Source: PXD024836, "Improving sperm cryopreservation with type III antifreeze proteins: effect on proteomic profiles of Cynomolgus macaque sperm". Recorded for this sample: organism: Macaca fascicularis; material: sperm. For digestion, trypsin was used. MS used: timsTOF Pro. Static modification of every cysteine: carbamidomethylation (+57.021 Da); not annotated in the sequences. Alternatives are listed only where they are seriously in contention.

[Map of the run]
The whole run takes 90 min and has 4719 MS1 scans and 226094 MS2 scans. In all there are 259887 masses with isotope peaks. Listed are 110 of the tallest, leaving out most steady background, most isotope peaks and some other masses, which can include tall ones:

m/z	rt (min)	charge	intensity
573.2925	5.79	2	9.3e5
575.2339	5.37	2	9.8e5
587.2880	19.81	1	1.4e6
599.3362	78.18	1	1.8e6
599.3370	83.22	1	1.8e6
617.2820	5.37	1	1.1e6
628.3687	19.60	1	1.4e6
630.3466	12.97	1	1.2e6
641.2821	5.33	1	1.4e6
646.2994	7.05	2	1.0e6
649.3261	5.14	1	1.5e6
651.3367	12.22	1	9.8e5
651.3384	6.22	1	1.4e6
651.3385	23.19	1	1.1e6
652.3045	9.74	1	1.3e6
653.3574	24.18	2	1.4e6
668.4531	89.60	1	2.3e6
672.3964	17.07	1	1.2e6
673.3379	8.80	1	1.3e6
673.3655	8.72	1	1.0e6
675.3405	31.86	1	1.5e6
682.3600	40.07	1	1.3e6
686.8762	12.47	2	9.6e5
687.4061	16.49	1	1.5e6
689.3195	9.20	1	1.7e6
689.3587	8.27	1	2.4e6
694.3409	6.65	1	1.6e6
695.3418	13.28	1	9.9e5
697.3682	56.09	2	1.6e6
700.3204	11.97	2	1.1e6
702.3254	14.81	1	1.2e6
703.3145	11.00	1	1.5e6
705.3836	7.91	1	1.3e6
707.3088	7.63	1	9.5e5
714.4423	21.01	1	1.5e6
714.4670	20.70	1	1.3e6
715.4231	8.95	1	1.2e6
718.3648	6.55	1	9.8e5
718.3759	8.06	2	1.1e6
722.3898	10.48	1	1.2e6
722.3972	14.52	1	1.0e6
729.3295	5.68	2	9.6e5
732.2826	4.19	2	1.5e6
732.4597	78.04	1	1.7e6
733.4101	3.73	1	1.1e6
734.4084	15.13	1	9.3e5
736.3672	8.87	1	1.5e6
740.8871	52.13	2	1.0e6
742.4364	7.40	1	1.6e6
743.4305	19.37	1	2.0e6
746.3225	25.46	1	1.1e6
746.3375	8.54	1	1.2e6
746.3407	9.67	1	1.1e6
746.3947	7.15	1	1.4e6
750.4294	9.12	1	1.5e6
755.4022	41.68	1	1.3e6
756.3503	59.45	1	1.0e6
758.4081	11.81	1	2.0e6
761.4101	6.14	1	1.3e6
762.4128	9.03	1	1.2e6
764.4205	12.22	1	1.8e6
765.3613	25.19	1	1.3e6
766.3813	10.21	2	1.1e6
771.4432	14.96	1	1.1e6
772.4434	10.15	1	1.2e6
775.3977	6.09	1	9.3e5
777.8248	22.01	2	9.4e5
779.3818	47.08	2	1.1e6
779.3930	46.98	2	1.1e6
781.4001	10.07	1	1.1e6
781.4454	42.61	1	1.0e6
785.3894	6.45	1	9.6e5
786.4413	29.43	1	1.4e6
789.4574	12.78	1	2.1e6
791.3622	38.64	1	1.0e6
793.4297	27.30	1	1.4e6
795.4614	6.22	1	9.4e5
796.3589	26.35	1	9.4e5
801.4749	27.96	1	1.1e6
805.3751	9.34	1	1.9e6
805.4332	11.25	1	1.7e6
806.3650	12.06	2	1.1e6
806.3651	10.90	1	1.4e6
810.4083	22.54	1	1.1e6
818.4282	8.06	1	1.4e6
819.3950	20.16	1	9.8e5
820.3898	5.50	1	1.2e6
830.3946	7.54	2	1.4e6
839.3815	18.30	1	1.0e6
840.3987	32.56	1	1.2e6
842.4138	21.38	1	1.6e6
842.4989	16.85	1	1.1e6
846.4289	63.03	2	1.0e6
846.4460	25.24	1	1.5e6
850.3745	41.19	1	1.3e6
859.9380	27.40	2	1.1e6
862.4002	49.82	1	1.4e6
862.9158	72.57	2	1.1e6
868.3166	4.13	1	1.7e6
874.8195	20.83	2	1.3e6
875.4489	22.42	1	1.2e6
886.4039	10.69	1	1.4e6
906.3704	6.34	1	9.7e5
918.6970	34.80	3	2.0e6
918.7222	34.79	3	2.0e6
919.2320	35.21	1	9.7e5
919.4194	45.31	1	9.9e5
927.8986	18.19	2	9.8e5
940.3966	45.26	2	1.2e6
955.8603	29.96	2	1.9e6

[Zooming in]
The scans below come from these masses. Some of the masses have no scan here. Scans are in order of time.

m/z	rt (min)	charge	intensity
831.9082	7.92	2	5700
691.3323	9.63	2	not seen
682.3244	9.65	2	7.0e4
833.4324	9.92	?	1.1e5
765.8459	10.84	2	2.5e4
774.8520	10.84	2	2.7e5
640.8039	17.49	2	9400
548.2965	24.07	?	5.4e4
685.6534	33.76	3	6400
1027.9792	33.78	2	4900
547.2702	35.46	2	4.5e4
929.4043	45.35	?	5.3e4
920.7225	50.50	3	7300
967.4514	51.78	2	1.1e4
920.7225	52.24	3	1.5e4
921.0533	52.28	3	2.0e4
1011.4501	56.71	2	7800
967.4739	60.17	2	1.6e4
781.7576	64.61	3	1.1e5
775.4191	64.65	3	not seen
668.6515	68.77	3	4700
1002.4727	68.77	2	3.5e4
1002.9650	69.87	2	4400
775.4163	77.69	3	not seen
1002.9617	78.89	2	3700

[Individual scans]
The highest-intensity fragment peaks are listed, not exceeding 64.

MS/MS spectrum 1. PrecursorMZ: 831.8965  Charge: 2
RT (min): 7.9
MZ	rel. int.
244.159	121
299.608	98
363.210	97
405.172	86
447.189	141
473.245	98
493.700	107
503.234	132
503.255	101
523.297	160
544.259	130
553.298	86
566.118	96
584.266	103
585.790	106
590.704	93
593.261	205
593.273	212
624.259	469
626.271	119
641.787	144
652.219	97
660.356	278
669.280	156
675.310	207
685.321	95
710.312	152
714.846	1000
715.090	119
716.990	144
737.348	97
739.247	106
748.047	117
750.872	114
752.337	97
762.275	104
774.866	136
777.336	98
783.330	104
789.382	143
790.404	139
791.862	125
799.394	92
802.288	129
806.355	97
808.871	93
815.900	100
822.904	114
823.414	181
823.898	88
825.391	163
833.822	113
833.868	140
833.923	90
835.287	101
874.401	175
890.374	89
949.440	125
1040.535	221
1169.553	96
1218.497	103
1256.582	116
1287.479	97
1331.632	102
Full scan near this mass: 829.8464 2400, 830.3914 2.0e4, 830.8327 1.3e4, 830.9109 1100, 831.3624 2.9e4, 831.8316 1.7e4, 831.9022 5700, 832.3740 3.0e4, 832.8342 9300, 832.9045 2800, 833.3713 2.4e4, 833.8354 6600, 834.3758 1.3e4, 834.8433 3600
Peptide call: YAPYELHEHHAAPK, probability 0.99
Fragment ions:
m/z 244.159: y2
m/z 523.297: y5
m/z 660.356: y6
m/z 789.382: y7
m/z 1331.632: y11
m/z 714.846: y12 2+
m/z 624.259: b5
m/z 737.348: b6
m/z 874.401: b7
m/z 710.312: b12 2+
m/z 822.904: prec-H2O 2+
m/z 823.414: prec-H2O 2+ M+1

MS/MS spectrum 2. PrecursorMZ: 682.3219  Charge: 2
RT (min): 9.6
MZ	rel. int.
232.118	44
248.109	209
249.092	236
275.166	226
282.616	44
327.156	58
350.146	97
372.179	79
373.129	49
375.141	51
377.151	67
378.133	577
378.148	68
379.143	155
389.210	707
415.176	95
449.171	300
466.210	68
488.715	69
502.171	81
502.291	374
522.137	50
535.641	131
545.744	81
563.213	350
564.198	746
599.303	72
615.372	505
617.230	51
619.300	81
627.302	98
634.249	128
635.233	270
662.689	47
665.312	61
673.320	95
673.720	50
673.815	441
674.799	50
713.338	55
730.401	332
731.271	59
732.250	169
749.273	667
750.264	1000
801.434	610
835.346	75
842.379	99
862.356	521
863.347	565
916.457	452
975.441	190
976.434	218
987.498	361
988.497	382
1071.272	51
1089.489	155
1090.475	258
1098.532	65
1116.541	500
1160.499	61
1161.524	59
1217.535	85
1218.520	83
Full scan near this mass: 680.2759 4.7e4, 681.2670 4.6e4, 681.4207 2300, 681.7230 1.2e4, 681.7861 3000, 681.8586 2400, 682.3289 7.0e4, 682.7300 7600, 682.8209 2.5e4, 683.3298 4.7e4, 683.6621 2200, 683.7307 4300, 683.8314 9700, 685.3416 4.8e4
Peptide call: no peptide assigned

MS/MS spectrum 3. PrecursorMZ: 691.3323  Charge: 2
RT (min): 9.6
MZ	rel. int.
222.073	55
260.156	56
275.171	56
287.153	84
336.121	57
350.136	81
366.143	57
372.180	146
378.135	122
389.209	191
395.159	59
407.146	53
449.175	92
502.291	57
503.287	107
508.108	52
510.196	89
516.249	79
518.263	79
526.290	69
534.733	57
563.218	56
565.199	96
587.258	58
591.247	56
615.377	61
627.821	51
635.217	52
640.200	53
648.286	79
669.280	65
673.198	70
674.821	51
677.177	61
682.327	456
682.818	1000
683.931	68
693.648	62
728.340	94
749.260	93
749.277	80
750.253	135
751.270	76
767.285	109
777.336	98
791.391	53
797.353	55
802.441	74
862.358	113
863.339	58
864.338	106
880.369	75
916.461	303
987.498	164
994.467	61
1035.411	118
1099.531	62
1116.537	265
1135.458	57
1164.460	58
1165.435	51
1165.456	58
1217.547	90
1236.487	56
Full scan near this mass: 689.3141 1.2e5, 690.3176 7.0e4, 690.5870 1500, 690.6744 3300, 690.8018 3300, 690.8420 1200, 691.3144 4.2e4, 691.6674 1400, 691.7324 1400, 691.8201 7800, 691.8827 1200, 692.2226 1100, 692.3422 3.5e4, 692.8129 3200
Peptide call: QHEADADLINAGK, probability 0.99
Fragment ions:
m/z 275.171: y3
m/z 389.209: y4
m/z 502.291: y5
m/z 615.377: y6
m/z 916.461: y9
m/z 987.498: y10
m/z 1116.537: y11
m/z 395.159: b3
m/z 767.285: b7
m/z 880.369: b8
m/z 372.180: y4-NH3
m/z 378.135: b3-NH3
m/z 449.175: b4-NH3
m/z 563.218: b5-H2O
m/z 749.277: b7-H2O
m/z 750.253: b7-NH3
m/z 862.358: b8-H2O
m/z 863.339: b8-NH3
m/z 1217.547: b12-H2O
m/z 682.327: prec-H2O 2+
m/z 682.818: prec-NH3 2+

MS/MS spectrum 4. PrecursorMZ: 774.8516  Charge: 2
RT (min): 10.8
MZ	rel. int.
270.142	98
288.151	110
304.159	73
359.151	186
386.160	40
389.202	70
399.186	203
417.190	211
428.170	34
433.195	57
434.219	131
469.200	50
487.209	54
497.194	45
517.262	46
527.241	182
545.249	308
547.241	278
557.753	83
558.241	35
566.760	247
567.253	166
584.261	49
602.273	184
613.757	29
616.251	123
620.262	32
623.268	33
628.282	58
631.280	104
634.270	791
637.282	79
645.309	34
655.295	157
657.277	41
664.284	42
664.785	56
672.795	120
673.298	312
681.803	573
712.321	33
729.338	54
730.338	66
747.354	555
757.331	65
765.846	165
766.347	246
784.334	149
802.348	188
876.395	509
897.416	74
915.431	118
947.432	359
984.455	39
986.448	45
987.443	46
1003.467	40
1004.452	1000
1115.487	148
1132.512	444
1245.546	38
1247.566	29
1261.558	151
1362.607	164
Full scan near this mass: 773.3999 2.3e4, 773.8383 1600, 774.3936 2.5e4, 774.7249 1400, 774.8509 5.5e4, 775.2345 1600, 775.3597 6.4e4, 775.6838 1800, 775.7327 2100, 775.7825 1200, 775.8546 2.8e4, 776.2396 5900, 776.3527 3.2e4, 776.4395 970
Peptide call: SVTEQGAELSNEER, probability 0.99
Fragment ions:
m/z 304.159: y2
m/z 433.195: y3
m/z 547.241: y4
m/z 634.270: y5
m/z 747.354: y6
m/z 876.395: y7
m/z 947.432: y8
m/z 1004.452: y9
m/z 1132.512: y10
m/z 566.760: y10 2+
m/z 1261.558: y11
m/z 631.280: y11 2+
m/z 1362.607: y12
m/z 681.803: y12 2+
m/z 288.151: b3
m/z 417.190: b4
m/z 545.249: b5
m/z 602.273: b6
m/z 802.348: b8
m/z 915.431: b9
m/z 1245.546: b12
m/z 729.338: y6-H2O
m/z 986.448: y9-H2O
m/z 1115.487: y10-NH3
m/z 557.753: y10-H2O 2+
m/z 558.241: y10-NH3 2+
m/z 672.795: y12-H2O 2+
m/z 270.142: b3-H2O
m/z 399.186: b4-H2O
m/z 527.241: b5-H2O
m/z 584.261: b6-H2O
m/z 655.295: b7-H2O
m/z 784.334: b8-H2O
m/z 897.416: b9-H2O
m/z 984.455: b10-H2O
m/z 765.846: prec-H2O 2+
m/z 359.151: internal TEQ
m/z 386.160: internal EQGA
m/z 766.347: prec-H2O 2+ M+1
m/z 987.443: y9-H2O M+1

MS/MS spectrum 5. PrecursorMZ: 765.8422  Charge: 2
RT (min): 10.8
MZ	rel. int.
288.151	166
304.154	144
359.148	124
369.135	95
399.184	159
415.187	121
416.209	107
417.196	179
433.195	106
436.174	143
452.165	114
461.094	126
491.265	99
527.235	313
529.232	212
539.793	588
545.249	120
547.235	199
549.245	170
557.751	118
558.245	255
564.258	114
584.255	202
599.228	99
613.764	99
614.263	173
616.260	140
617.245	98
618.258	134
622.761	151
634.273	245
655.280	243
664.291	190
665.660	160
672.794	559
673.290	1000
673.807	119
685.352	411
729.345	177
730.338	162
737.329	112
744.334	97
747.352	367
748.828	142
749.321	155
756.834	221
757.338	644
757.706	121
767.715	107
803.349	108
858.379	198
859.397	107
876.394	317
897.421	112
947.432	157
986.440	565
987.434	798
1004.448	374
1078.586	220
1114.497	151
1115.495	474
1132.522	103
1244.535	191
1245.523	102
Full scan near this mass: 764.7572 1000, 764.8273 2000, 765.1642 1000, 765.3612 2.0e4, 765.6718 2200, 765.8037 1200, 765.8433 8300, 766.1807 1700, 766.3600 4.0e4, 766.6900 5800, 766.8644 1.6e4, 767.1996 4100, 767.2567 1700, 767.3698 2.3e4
Peptide call: unidentified

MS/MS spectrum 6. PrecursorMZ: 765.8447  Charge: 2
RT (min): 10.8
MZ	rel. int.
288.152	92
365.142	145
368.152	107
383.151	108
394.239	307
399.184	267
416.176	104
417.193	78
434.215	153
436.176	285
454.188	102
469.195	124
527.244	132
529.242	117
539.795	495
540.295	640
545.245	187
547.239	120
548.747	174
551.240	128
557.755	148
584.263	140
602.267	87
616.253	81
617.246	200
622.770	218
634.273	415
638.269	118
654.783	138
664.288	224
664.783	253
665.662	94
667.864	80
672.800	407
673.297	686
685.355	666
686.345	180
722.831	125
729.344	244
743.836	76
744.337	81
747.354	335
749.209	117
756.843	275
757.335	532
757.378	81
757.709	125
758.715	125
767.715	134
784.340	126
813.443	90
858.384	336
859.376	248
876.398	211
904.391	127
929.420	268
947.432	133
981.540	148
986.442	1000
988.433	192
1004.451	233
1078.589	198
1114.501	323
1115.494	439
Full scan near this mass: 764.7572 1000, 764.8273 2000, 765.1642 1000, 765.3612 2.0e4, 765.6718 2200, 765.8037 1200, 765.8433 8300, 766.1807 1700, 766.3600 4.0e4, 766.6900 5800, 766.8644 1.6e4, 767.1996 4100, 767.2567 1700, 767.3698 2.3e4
Peptide call: unassigned

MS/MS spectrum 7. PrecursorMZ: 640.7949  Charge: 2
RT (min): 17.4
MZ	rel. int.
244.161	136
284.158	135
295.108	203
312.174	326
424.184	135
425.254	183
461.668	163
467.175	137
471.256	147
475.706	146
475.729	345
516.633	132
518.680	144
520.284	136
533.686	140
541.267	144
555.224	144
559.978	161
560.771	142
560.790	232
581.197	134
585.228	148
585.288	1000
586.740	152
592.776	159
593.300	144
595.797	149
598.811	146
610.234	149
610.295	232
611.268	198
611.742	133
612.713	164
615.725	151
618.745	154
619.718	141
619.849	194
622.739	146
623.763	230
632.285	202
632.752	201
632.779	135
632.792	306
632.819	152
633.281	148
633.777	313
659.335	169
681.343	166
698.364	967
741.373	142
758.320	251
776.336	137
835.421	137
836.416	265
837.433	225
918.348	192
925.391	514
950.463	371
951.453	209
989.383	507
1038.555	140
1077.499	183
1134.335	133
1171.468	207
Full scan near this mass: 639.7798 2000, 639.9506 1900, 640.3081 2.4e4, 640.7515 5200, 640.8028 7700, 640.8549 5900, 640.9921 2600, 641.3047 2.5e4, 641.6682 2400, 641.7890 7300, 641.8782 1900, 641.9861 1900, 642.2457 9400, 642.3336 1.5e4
Peptide call: CGIDHICIHR, probability 0.99
Fragment ions:
m/z 312.174: y2
m/z 425.254: y3
m/z 585.288: y4
m/z 698.364: y5
m/z 835.421: y6
m/z 950.463: y7
m/z 475.729: y7 2+
m/z 560.790: y9 2+
m/z 681.343: y5-NH3
m/z 632.285: prec-NH3 2+
m/z 632.792: prec-NH3 2+ M+1

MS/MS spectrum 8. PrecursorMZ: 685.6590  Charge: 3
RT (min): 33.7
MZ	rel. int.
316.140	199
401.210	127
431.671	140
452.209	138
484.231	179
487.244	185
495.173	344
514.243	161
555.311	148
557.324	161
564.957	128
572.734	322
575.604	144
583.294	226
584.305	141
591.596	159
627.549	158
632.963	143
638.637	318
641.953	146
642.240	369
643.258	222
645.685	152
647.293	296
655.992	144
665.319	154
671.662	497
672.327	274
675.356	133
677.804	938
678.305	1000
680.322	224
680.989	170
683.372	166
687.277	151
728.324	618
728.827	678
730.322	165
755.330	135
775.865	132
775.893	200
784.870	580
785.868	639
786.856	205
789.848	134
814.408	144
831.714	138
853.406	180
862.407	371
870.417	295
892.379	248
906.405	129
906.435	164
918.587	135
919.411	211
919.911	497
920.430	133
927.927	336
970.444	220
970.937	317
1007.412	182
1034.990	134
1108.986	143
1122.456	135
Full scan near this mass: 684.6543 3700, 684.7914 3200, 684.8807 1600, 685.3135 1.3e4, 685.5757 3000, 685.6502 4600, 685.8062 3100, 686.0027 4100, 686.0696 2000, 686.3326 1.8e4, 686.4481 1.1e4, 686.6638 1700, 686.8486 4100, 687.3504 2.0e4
Peptide call: VTDK(+43.01)LTPIHDHIFCCR, probability 0.90
Fragment ions:
m/z 495.173: y3
m/z 642.240: y4
m/z 892.379: y6
m/z 1007.412: y7
m/z 572.734: y8 2+
m/z 677.804: y10 2+
m/z 728.324: y11 2+
m/z 784.870: y12 2+
m/z 870.417: y13 2+
m/z 927.927: y14 2+
m/z 487.244: b4
m/z 775.865: y12-H2O 2+
m/z 919.411: y14-NH3 2+
m/z 678.305: y10 2+ M+1
m/z 728.827: y11 2+ M+1

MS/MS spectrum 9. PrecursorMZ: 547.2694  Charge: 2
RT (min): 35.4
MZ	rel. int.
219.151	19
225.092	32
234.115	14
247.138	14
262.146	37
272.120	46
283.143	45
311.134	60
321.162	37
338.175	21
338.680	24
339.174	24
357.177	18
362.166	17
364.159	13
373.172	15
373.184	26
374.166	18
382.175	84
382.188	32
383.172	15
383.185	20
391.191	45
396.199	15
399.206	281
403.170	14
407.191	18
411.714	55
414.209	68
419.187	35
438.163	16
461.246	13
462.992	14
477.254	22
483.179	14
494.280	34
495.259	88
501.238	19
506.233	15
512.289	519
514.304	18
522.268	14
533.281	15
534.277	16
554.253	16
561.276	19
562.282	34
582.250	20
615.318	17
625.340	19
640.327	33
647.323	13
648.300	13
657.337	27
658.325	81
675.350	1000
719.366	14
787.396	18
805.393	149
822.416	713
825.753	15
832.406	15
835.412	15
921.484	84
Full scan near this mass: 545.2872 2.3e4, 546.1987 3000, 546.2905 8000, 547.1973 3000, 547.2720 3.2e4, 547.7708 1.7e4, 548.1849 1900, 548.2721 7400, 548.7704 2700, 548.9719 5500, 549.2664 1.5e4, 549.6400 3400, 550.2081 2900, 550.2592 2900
Peptide call: GDVFYLHSR, probability 0.99
Fragment ions:
m/z 262.146: y2
m/z 399.206: y3
m/z 512.289: y4
m/z 675.350: y5
m/z 338.175: y5 2+
m/z 822.416: y6
m/z 411.714: y6 2+
m/z 921.484: y7
m/z 461.246: y7 2+
m/z 272.120: b3
m/z 419.187: b4
m/z 582.250: b5
m/z 382.175: y3-NH3
m/z 494.280: y4-H2O
m/z 495.259: y4-NH3
m/z 657.337: y5-H2O
m/z 658.325: y5-NH3
m/z 805.393: y6-NH3
m/z 391.191: a4
m/z 554.253: a5
m/z 283.143: internal FY-CO
m/z 311.134: internal FY
m/z 362.166: internal DVF
m/z 414.209: internal YLH
m/z 501.238: internal YLHS
m/z 561.276: internal FYLH

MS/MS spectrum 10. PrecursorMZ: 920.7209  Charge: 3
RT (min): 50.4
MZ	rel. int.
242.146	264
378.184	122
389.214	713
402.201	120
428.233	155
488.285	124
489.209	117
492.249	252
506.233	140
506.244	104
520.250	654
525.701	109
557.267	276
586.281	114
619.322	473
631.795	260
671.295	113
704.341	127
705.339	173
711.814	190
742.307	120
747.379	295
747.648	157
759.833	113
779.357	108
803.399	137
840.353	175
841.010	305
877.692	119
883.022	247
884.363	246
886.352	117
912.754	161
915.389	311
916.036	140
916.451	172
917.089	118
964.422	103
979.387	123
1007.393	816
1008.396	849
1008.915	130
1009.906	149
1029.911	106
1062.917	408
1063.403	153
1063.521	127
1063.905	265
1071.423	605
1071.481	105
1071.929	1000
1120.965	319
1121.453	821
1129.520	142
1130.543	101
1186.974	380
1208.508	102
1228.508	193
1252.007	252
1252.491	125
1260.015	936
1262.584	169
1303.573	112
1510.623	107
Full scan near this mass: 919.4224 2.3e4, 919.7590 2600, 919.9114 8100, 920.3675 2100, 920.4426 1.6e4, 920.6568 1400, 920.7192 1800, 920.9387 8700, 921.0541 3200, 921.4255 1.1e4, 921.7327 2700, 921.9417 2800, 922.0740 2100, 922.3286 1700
Peptide call: LQFMVQGCENMCPSM(+15.99)NLFSHGTR, probability 0.90
Fragment ions:
m/z 557.267: y5
m/z 704.341: y6
m/z 1262.584: y11
m/z 631.795: y11 2+
m/z 711.814: y12 2+
m/z 1007.393: y17 2+
m/z 1071.423: y18 2+
m/z 1120.965: y19 2+
m/z 1260.015: y21 2+
m/z 242.146: b2
m/z 389.214: b3
m/z 520.250: b4
m/z 619.322: b5
m/z 747.379: b6
m/z 964.422: b8
m/z 1062.917: y18-NH3 2+
m/z 378.184: internal FMV
m/z 1071.929: y18 2+ M+1

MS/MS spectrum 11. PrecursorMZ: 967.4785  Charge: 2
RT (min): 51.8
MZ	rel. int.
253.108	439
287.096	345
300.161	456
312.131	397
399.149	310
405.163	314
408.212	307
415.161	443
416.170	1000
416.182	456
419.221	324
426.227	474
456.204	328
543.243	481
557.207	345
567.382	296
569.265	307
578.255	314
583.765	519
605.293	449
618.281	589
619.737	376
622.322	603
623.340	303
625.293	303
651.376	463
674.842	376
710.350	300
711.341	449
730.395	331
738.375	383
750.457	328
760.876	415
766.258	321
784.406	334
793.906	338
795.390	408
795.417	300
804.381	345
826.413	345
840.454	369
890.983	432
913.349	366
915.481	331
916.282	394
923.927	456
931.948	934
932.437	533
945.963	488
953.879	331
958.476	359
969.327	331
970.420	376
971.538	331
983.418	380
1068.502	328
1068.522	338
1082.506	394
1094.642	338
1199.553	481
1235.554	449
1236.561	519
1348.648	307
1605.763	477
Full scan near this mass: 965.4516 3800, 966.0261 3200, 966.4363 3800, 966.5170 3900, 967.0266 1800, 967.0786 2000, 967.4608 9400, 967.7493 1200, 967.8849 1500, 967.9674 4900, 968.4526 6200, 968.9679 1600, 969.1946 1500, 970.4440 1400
Peptide call: HNITGVLMTDSDFVSAVK, probability 0.60; else other, probability 0.40
Fragment ions:
m/z 1068.522: y10
m/z 1199.553: y11
m/z 622.322: b6
m/z 605.293: b6-NH3
m/z 958.476: prec-H2O 2+

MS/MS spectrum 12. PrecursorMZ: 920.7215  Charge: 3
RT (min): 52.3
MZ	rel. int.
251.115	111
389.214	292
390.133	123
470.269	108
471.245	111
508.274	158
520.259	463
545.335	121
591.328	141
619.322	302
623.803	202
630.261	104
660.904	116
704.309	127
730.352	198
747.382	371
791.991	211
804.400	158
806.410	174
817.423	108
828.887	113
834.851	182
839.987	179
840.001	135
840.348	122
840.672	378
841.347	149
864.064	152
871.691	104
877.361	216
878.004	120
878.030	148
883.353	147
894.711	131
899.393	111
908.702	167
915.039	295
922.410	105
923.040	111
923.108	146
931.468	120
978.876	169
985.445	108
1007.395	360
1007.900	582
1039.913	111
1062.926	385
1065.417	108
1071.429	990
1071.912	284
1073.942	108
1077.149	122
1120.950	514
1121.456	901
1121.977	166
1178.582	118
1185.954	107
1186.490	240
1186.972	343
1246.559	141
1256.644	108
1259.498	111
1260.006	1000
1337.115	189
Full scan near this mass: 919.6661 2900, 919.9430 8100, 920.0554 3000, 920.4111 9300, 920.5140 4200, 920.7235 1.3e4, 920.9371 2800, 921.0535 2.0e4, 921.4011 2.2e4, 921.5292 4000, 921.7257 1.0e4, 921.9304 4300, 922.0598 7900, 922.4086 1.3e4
Same precursor as scan 10, but 2 min later. A modification may sit on another residue here, which would move the fragments between the two sites. The peaks in common include that scan's b3, b4, b5, b6, y17 2+, y18 2+, y19 2+ and y21 2+.
Peptide call: LQFMVQGCENM(+15.99)CPSMNLFSHGTR, probability 0.85; else LQFMVQGCENMCPSM(+15.99)NLFSHGTR, probability 0.05
The fragments leave the site open.
Fragment ions (first sequence):
m/z 817.423: y7
m/z 931.468: y8
m/z 623.803: y11 2+
m/z 978.876: y16 2+
m/z 1007.395: y17 2+
m/z 1071.429: y18 2+
m/z 1120.950: y19 2+
m/z 1186.490: y20 2+
m/z 1260.006: y21 2+
m/z 840.348: y21 3+
m/z 389.214: b3
m/z 520.259: b4
m/z 619.322: b5
m/z 747.382: b6
m/z 804.400: b7
m/z 1062.926: y18-NH3 2+
m/z 730.352: b6-NH3
m/z 591.328: a5
m/z 899.393: prec-CH4SO 3+
m/z 915.039: prec-NH3 3+
m/z 1007.900: y17 2+ M+1
m/z 1121.456: y19 2+ M+1

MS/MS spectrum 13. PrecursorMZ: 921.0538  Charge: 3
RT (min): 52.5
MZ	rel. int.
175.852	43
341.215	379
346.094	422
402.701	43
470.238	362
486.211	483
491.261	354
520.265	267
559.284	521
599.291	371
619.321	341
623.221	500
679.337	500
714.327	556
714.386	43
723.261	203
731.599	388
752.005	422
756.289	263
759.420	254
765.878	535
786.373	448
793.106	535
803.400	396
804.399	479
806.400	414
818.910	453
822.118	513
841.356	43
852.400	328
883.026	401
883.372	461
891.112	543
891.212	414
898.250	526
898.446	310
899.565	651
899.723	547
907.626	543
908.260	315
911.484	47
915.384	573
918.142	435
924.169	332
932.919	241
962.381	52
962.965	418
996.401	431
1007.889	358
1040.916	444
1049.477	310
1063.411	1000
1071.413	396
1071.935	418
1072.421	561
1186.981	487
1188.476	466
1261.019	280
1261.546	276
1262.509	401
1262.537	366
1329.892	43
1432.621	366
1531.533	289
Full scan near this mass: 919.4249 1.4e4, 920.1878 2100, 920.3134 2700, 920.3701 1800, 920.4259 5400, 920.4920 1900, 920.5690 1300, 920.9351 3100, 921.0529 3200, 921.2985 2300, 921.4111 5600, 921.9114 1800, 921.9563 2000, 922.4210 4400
Peptide call: no reliable match

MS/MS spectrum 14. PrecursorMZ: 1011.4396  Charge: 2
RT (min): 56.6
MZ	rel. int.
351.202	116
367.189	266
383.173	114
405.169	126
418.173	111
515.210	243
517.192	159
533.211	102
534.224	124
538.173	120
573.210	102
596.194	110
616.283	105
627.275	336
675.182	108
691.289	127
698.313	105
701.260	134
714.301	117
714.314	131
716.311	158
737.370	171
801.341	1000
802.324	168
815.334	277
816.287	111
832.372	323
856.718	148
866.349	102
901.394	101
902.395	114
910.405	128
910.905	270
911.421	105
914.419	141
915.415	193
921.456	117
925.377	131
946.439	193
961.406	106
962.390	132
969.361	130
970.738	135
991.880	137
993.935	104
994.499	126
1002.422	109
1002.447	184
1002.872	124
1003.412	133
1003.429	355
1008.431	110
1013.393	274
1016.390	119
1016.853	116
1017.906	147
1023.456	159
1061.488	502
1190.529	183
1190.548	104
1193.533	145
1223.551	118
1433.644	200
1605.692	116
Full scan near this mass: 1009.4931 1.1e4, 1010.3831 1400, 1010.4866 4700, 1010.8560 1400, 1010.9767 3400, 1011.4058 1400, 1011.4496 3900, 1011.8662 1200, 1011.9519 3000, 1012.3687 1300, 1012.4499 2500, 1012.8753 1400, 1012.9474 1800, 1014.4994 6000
Peptide call: TTNTDGEIEFISSMEGYK, probability 0.90
Fragment ions:
m/z 627.275: y5
m/z 714.314: y6
m/z 801.341: y7
m/z 914.419: y8
m/z 1061.488: y9
m/z 1190.548: y10
m/z 910.405: y16 2+
m/z 533.211: b5
m/z 832.372: b8
m/z 961.406: b9
m/z 901.394: y16-H2O 2+
m/z 515.210: b5-H2O
m/z 573.210: b6-NH3
m/z 701.260: b7-H2O
m/z 815.334: b8-NH3
m/z 1002.447: prec-H2O 2+
m/z 910.905: y16 2+ M+1

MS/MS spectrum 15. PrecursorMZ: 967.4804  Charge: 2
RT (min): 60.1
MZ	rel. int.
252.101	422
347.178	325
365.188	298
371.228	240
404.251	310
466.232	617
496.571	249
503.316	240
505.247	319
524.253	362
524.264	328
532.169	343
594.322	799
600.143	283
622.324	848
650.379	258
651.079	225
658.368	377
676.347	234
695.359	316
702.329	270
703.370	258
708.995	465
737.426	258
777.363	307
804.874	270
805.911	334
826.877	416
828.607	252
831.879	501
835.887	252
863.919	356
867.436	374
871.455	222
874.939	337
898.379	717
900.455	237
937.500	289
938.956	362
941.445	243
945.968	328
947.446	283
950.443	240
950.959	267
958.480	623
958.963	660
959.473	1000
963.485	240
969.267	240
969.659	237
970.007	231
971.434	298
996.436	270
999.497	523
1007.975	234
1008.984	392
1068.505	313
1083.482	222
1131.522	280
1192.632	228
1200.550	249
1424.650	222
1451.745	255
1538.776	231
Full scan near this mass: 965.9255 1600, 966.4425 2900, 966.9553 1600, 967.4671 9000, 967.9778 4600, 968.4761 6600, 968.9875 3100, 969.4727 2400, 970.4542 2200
Peptide call: HNITGVLMTDSDFVSAVK, probability 0.90
Fragment ions:
m/z 404.251: y4
m/z 503.316: y5
m/z 650.379: y6
m/z 1068.505: y10
m/z 252.101: b2
m/z 365.188: b3
m/z 466.232: b4
m/z 622.324: b6
m/z 950.443: y9-NH3
m/z 347.178: b3-H2O
m/z 505.247: b5-H2O
m/z 835.887: b16-H2O 2+
m/z 958.480: prec-H2O 2+
m/z 958.963: prec-NH3 2+
m/z 959.473: prec-NH3 2+ M+1

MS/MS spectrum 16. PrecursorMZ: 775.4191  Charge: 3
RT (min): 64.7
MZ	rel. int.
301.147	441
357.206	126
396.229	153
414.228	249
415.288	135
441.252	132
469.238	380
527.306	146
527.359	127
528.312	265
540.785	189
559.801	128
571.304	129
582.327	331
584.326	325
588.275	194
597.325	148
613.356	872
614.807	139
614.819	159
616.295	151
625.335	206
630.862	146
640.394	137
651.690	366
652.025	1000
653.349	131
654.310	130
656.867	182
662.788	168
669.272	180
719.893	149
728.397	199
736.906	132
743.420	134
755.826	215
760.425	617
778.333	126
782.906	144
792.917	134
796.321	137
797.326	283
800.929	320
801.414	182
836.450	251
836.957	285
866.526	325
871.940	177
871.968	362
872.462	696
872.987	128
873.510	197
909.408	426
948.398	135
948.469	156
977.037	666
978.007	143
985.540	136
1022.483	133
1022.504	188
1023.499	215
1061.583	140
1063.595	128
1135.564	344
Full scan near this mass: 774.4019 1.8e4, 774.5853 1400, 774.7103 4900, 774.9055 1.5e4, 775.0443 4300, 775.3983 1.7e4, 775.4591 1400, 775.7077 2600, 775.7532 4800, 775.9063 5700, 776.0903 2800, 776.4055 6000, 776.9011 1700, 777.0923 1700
Peptide call: (-18.01)-ELFPIAAQVDKEQLFPAAQVK, probability 0.40; else other, probability 0.60
Fragment ions:
m/z 613.356: y6
m/z 760.425: y7
m/z 873.510: y8
m/z 736.906: y13 2+
m/z 800.929: y14 2+
m/z 836.450: y15 2+
m/z 871.968: y16 2+
m/z 977.037: y18 2+
m/z 651.690: y18 3+
m/z 469.238: b4
m/z 582.327: b5
m/z 782.906: b14 2+
m/z 357.206: y3-NH3
m/z 728.397: y13-NH3 2+
m/z 653.349: b12-H2O 2+
m/z 836.957: y15 2+ M+1

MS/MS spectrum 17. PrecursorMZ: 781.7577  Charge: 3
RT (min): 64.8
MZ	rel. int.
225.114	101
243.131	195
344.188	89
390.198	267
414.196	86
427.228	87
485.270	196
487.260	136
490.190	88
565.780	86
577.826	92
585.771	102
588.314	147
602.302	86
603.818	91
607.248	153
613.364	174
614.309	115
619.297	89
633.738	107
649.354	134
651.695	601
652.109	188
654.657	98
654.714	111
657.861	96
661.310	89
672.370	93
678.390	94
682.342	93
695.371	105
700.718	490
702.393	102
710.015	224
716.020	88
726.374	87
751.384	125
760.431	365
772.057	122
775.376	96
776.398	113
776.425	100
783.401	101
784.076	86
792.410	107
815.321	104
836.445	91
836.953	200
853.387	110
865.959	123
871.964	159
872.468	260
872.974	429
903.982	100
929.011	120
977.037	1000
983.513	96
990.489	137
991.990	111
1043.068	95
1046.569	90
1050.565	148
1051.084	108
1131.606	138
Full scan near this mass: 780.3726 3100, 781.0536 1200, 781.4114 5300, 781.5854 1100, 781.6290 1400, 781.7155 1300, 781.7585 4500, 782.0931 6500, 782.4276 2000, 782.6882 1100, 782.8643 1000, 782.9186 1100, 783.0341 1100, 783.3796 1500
Peptide call: ELFPIAAQVDKEQ(+0.98)LFPAAQVK, probability 0.60; else ELFPIAAQVDKEQLFPAAQVK selected as M+1, probability 0.10; else other, probability 0.30
The 1 Da shift has two readings: isotope or deamidation.
Fragment ions (first sequence):
m/z 613.364: y6
m/z 760.431: y7
m/z 1131.606: y10
m/z 836.953: y15 2+
m/z 872.468: y16 2+
m/z 929.011: y17 2+
m/z 1051.084: y19 2+
m/z 243.131: b2
m/z 390.198: b3
m/z 487.260: b4
m/z 792.410: b14 2+
m/z 865.959: b15 2+
m/z 783.401: b14-H2O 2+
m/z 414.196: internal AQVD
m/z 872.974: y16 2+ M+1

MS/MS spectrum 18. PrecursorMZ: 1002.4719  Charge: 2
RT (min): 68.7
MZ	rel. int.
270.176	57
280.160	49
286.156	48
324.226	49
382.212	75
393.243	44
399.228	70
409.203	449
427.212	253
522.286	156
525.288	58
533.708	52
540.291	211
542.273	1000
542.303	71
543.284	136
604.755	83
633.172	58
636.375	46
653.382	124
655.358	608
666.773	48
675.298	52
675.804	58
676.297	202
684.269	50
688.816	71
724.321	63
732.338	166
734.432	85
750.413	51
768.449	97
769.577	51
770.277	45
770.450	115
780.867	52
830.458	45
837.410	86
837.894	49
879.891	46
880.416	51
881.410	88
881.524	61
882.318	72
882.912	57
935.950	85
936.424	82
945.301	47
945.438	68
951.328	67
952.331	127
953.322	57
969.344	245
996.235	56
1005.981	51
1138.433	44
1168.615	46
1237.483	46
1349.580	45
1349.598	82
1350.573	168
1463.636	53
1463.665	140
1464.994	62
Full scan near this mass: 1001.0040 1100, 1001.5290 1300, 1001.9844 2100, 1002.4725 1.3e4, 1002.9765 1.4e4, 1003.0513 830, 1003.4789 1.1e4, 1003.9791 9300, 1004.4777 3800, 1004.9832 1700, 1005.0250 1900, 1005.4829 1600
Peptide call: NAVCCYNSPAVILPISEP, probability 0.90
Fragment ions:
m/z 542.273: y5
m/z 655.358: y6
m/z 768.449: y7
m/z 882.318: b7
m/z 969.344: b8
m/z 1349.598: b12
m/z 427.212: y4-H2O
m/z 951.328: b8-H2O
m/z 952.331: b8-NH3
m/z 324.226: internal ILP

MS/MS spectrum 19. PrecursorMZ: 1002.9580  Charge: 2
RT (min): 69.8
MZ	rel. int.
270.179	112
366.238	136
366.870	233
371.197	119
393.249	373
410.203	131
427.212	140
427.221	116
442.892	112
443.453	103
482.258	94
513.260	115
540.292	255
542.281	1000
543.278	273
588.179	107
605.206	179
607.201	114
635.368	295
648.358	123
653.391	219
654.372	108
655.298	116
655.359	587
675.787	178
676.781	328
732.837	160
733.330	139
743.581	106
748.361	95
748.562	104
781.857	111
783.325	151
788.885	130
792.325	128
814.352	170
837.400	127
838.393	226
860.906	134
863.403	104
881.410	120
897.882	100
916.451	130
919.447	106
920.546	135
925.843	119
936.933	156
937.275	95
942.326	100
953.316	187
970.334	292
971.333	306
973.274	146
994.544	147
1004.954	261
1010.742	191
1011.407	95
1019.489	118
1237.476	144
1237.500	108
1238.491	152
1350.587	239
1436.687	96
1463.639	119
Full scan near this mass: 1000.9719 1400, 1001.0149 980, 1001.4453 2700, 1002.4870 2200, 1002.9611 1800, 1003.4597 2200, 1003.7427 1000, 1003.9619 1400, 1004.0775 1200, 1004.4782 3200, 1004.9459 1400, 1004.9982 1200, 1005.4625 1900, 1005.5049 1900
Relative to scan 18, this peptide measures about 0.97 Da heavier. Shared peaks include that scan's y5 and y6. Moved by the same mass: scan 18's b8 to 970.334, b12 to 1350.587.
Peptide call: NAVCCYN(+0.98)SPAVILPISEP, probability 0.60; else N(+0.98)AVCCYNSPAVILPISEP, probability 0.10; else other, probability 0.30
The fragments leave the site open.
Fragment ions (first sequence):
m/z 542.281: y5
m/z 655.359: y6
m/z 605.206: b5
m/z 970.334: b8
m/z 1237.500: b11
m/z 1350.587: b12
m/z 1463.639: b13
m/z 427.221: y4-H2O
m/z 920.546: y9-H2O
m/z 588.179: b5-NH3
m/z 953.316: b8-NH3
m/z 971.333: b8 M+1

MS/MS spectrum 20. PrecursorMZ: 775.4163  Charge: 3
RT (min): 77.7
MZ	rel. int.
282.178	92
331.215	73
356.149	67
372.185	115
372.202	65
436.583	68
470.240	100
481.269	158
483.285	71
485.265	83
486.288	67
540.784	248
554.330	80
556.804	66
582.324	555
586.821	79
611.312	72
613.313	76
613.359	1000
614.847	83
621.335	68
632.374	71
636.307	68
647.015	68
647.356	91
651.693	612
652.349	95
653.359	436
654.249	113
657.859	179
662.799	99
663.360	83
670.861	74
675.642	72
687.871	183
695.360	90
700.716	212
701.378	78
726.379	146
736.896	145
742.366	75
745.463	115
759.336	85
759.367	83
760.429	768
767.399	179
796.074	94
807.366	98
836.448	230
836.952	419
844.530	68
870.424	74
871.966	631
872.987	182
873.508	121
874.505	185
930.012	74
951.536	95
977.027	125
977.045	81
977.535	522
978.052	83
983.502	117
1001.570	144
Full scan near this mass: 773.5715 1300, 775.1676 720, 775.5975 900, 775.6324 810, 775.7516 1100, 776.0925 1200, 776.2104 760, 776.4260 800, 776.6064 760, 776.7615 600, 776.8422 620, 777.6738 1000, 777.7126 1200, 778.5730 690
Peptide call: (-18.01)-ELFPIAAQVDKEQLFPAAQVK, probability 0.40; else other, probability 0.60
Fragment ions:
m/z 613.359: y6
m/z 760.429: y7
m/z 873.508: y8
m/z 1001.570: y9
m/z 736.896: y13 2+
m/z 836.448: y15 2+
m/z 871.966: y16 2+
m/z 977.045: y18 2+
m/z 651.693: y18 3+
m/z 700.716: y19 3+
m/z 372.185: b3
m/z 582.324: b5
m/z 653.359: b6
m/z 951.536: b9
m/z 726.379: b13 2+
m/z 372.202: y7-NH3 2+
m/z 556.804: y10-H2O 2+
m/z 621.335: y11-NH3 2+
m/z 554.330: a5
m/z 282.178: internal PIA
m/z 481.269: internal PIAAQ
m/z 836.952: y15 2+ M+1

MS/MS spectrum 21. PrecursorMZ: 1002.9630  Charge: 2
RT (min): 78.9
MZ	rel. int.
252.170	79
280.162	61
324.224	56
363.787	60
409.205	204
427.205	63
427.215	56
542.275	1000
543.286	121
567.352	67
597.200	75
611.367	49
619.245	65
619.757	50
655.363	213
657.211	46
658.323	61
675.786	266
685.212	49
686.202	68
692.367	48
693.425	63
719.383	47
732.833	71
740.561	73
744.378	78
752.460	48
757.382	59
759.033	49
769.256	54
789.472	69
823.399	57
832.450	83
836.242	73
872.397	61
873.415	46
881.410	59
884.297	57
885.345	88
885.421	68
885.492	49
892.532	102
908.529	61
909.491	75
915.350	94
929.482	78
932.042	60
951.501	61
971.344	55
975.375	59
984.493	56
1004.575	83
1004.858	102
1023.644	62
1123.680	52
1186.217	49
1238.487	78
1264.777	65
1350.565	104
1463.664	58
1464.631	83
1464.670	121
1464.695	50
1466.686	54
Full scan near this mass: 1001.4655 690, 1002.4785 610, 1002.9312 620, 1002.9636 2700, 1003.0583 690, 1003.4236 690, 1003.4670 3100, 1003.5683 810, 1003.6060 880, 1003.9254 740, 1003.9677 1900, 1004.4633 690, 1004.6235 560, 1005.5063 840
Peptide call: N(+0.98)AVCCYNSPAVILPISEP, probability 0.50; else NAVCCYN(+0.98)SPAVILPISEP, probability 0.05; else other, probability 0.45
The fragments leave the site open.
Fragment ions (first sequence):
m/z 542.275: y5
m/z 655.363: y6
m/z 769.256: b6
m/z 1350.565: b12
m/z 427.215: y4-H2O
m/z 324.224: internal ILP

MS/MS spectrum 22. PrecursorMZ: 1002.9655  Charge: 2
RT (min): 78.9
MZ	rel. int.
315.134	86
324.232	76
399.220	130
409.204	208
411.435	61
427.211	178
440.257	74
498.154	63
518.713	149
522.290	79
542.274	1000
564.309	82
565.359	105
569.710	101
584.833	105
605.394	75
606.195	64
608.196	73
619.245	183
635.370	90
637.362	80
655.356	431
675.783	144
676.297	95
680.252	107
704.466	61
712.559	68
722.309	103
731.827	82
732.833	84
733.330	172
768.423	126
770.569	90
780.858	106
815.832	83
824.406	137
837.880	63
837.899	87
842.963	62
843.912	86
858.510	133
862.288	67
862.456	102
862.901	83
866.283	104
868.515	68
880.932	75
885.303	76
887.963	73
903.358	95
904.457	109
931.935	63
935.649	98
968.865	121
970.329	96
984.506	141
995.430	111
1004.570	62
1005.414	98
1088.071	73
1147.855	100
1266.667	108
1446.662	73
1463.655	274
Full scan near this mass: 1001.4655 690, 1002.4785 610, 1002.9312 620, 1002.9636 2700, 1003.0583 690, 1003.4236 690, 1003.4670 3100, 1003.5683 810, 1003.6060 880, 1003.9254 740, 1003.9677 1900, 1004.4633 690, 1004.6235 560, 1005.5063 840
Peptide call: N(+0.98)AVCCYNSPAVILPISEP, probability 0.45; else NAVCCYN(+0.98)SPAVILPISEP, probability 0.10; else other, probability 0.45
The fragments leave the site open.
Fragment ions (first sequence):
m/z 542.274: y5
m/z 655.356: y6
m/z 606.195: b5
m/z 970.329: b8
m/z 1463.655: b13
m/z 427.211: y4-H2O
m/z 637.362: y6-H2O
m/z 866.283: b7-NH3

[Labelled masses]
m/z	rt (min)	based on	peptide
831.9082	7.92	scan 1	YAPYELHEHHAAPK
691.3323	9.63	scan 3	QHEADADLINAGK
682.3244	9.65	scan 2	unknown
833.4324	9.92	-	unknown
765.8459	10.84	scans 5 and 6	unknown
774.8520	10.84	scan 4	SVTEQGAELSNEER
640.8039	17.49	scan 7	CGIDHICIHR
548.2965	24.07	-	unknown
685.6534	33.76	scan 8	VTDK(+43.01)LTPIHDHIFCCR
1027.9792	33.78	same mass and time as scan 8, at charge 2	VTDK(+43.01)LTPIHDHIFCCR
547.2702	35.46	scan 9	GDVFYLHSR
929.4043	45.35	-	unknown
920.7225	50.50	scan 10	LQFMVQGCENMCPSM(+15.99)NLFSHGTR
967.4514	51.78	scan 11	HNITGVLMTDSDFVSAVK (uncertain)
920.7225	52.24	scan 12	LQFMVQGCENM(+15.99)CPSMNLFSHGTR (site uncertain)
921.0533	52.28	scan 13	unknown
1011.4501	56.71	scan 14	TTNTDGEIEFISSMEGYK
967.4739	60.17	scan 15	HNITGVLMTDSDFVSAVK
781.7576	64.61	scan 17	ELFPIAAQVDKEQ(+0.98)LFPAAQVK (uncertain)
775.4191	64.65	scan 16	(-18.01)-ELFPIAAQVDKEQLFPAAQVK (only a guess)
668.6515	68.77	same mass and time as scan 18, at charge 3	NAVCCYNSPAVILPISEP
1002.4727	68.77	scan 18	NAVCCYNSPAVILPISEP
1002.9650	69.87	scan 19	NAVCCYN(+0.98)SPAVILPISEP (uncertain)
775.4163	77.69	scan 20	(-18.01)-ELFPIAAQVDKEQLFPAAQVK (only a guess)
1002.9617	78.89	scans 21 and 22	N(+0.98)AVCCYNSPAVILPISEP (only a guess)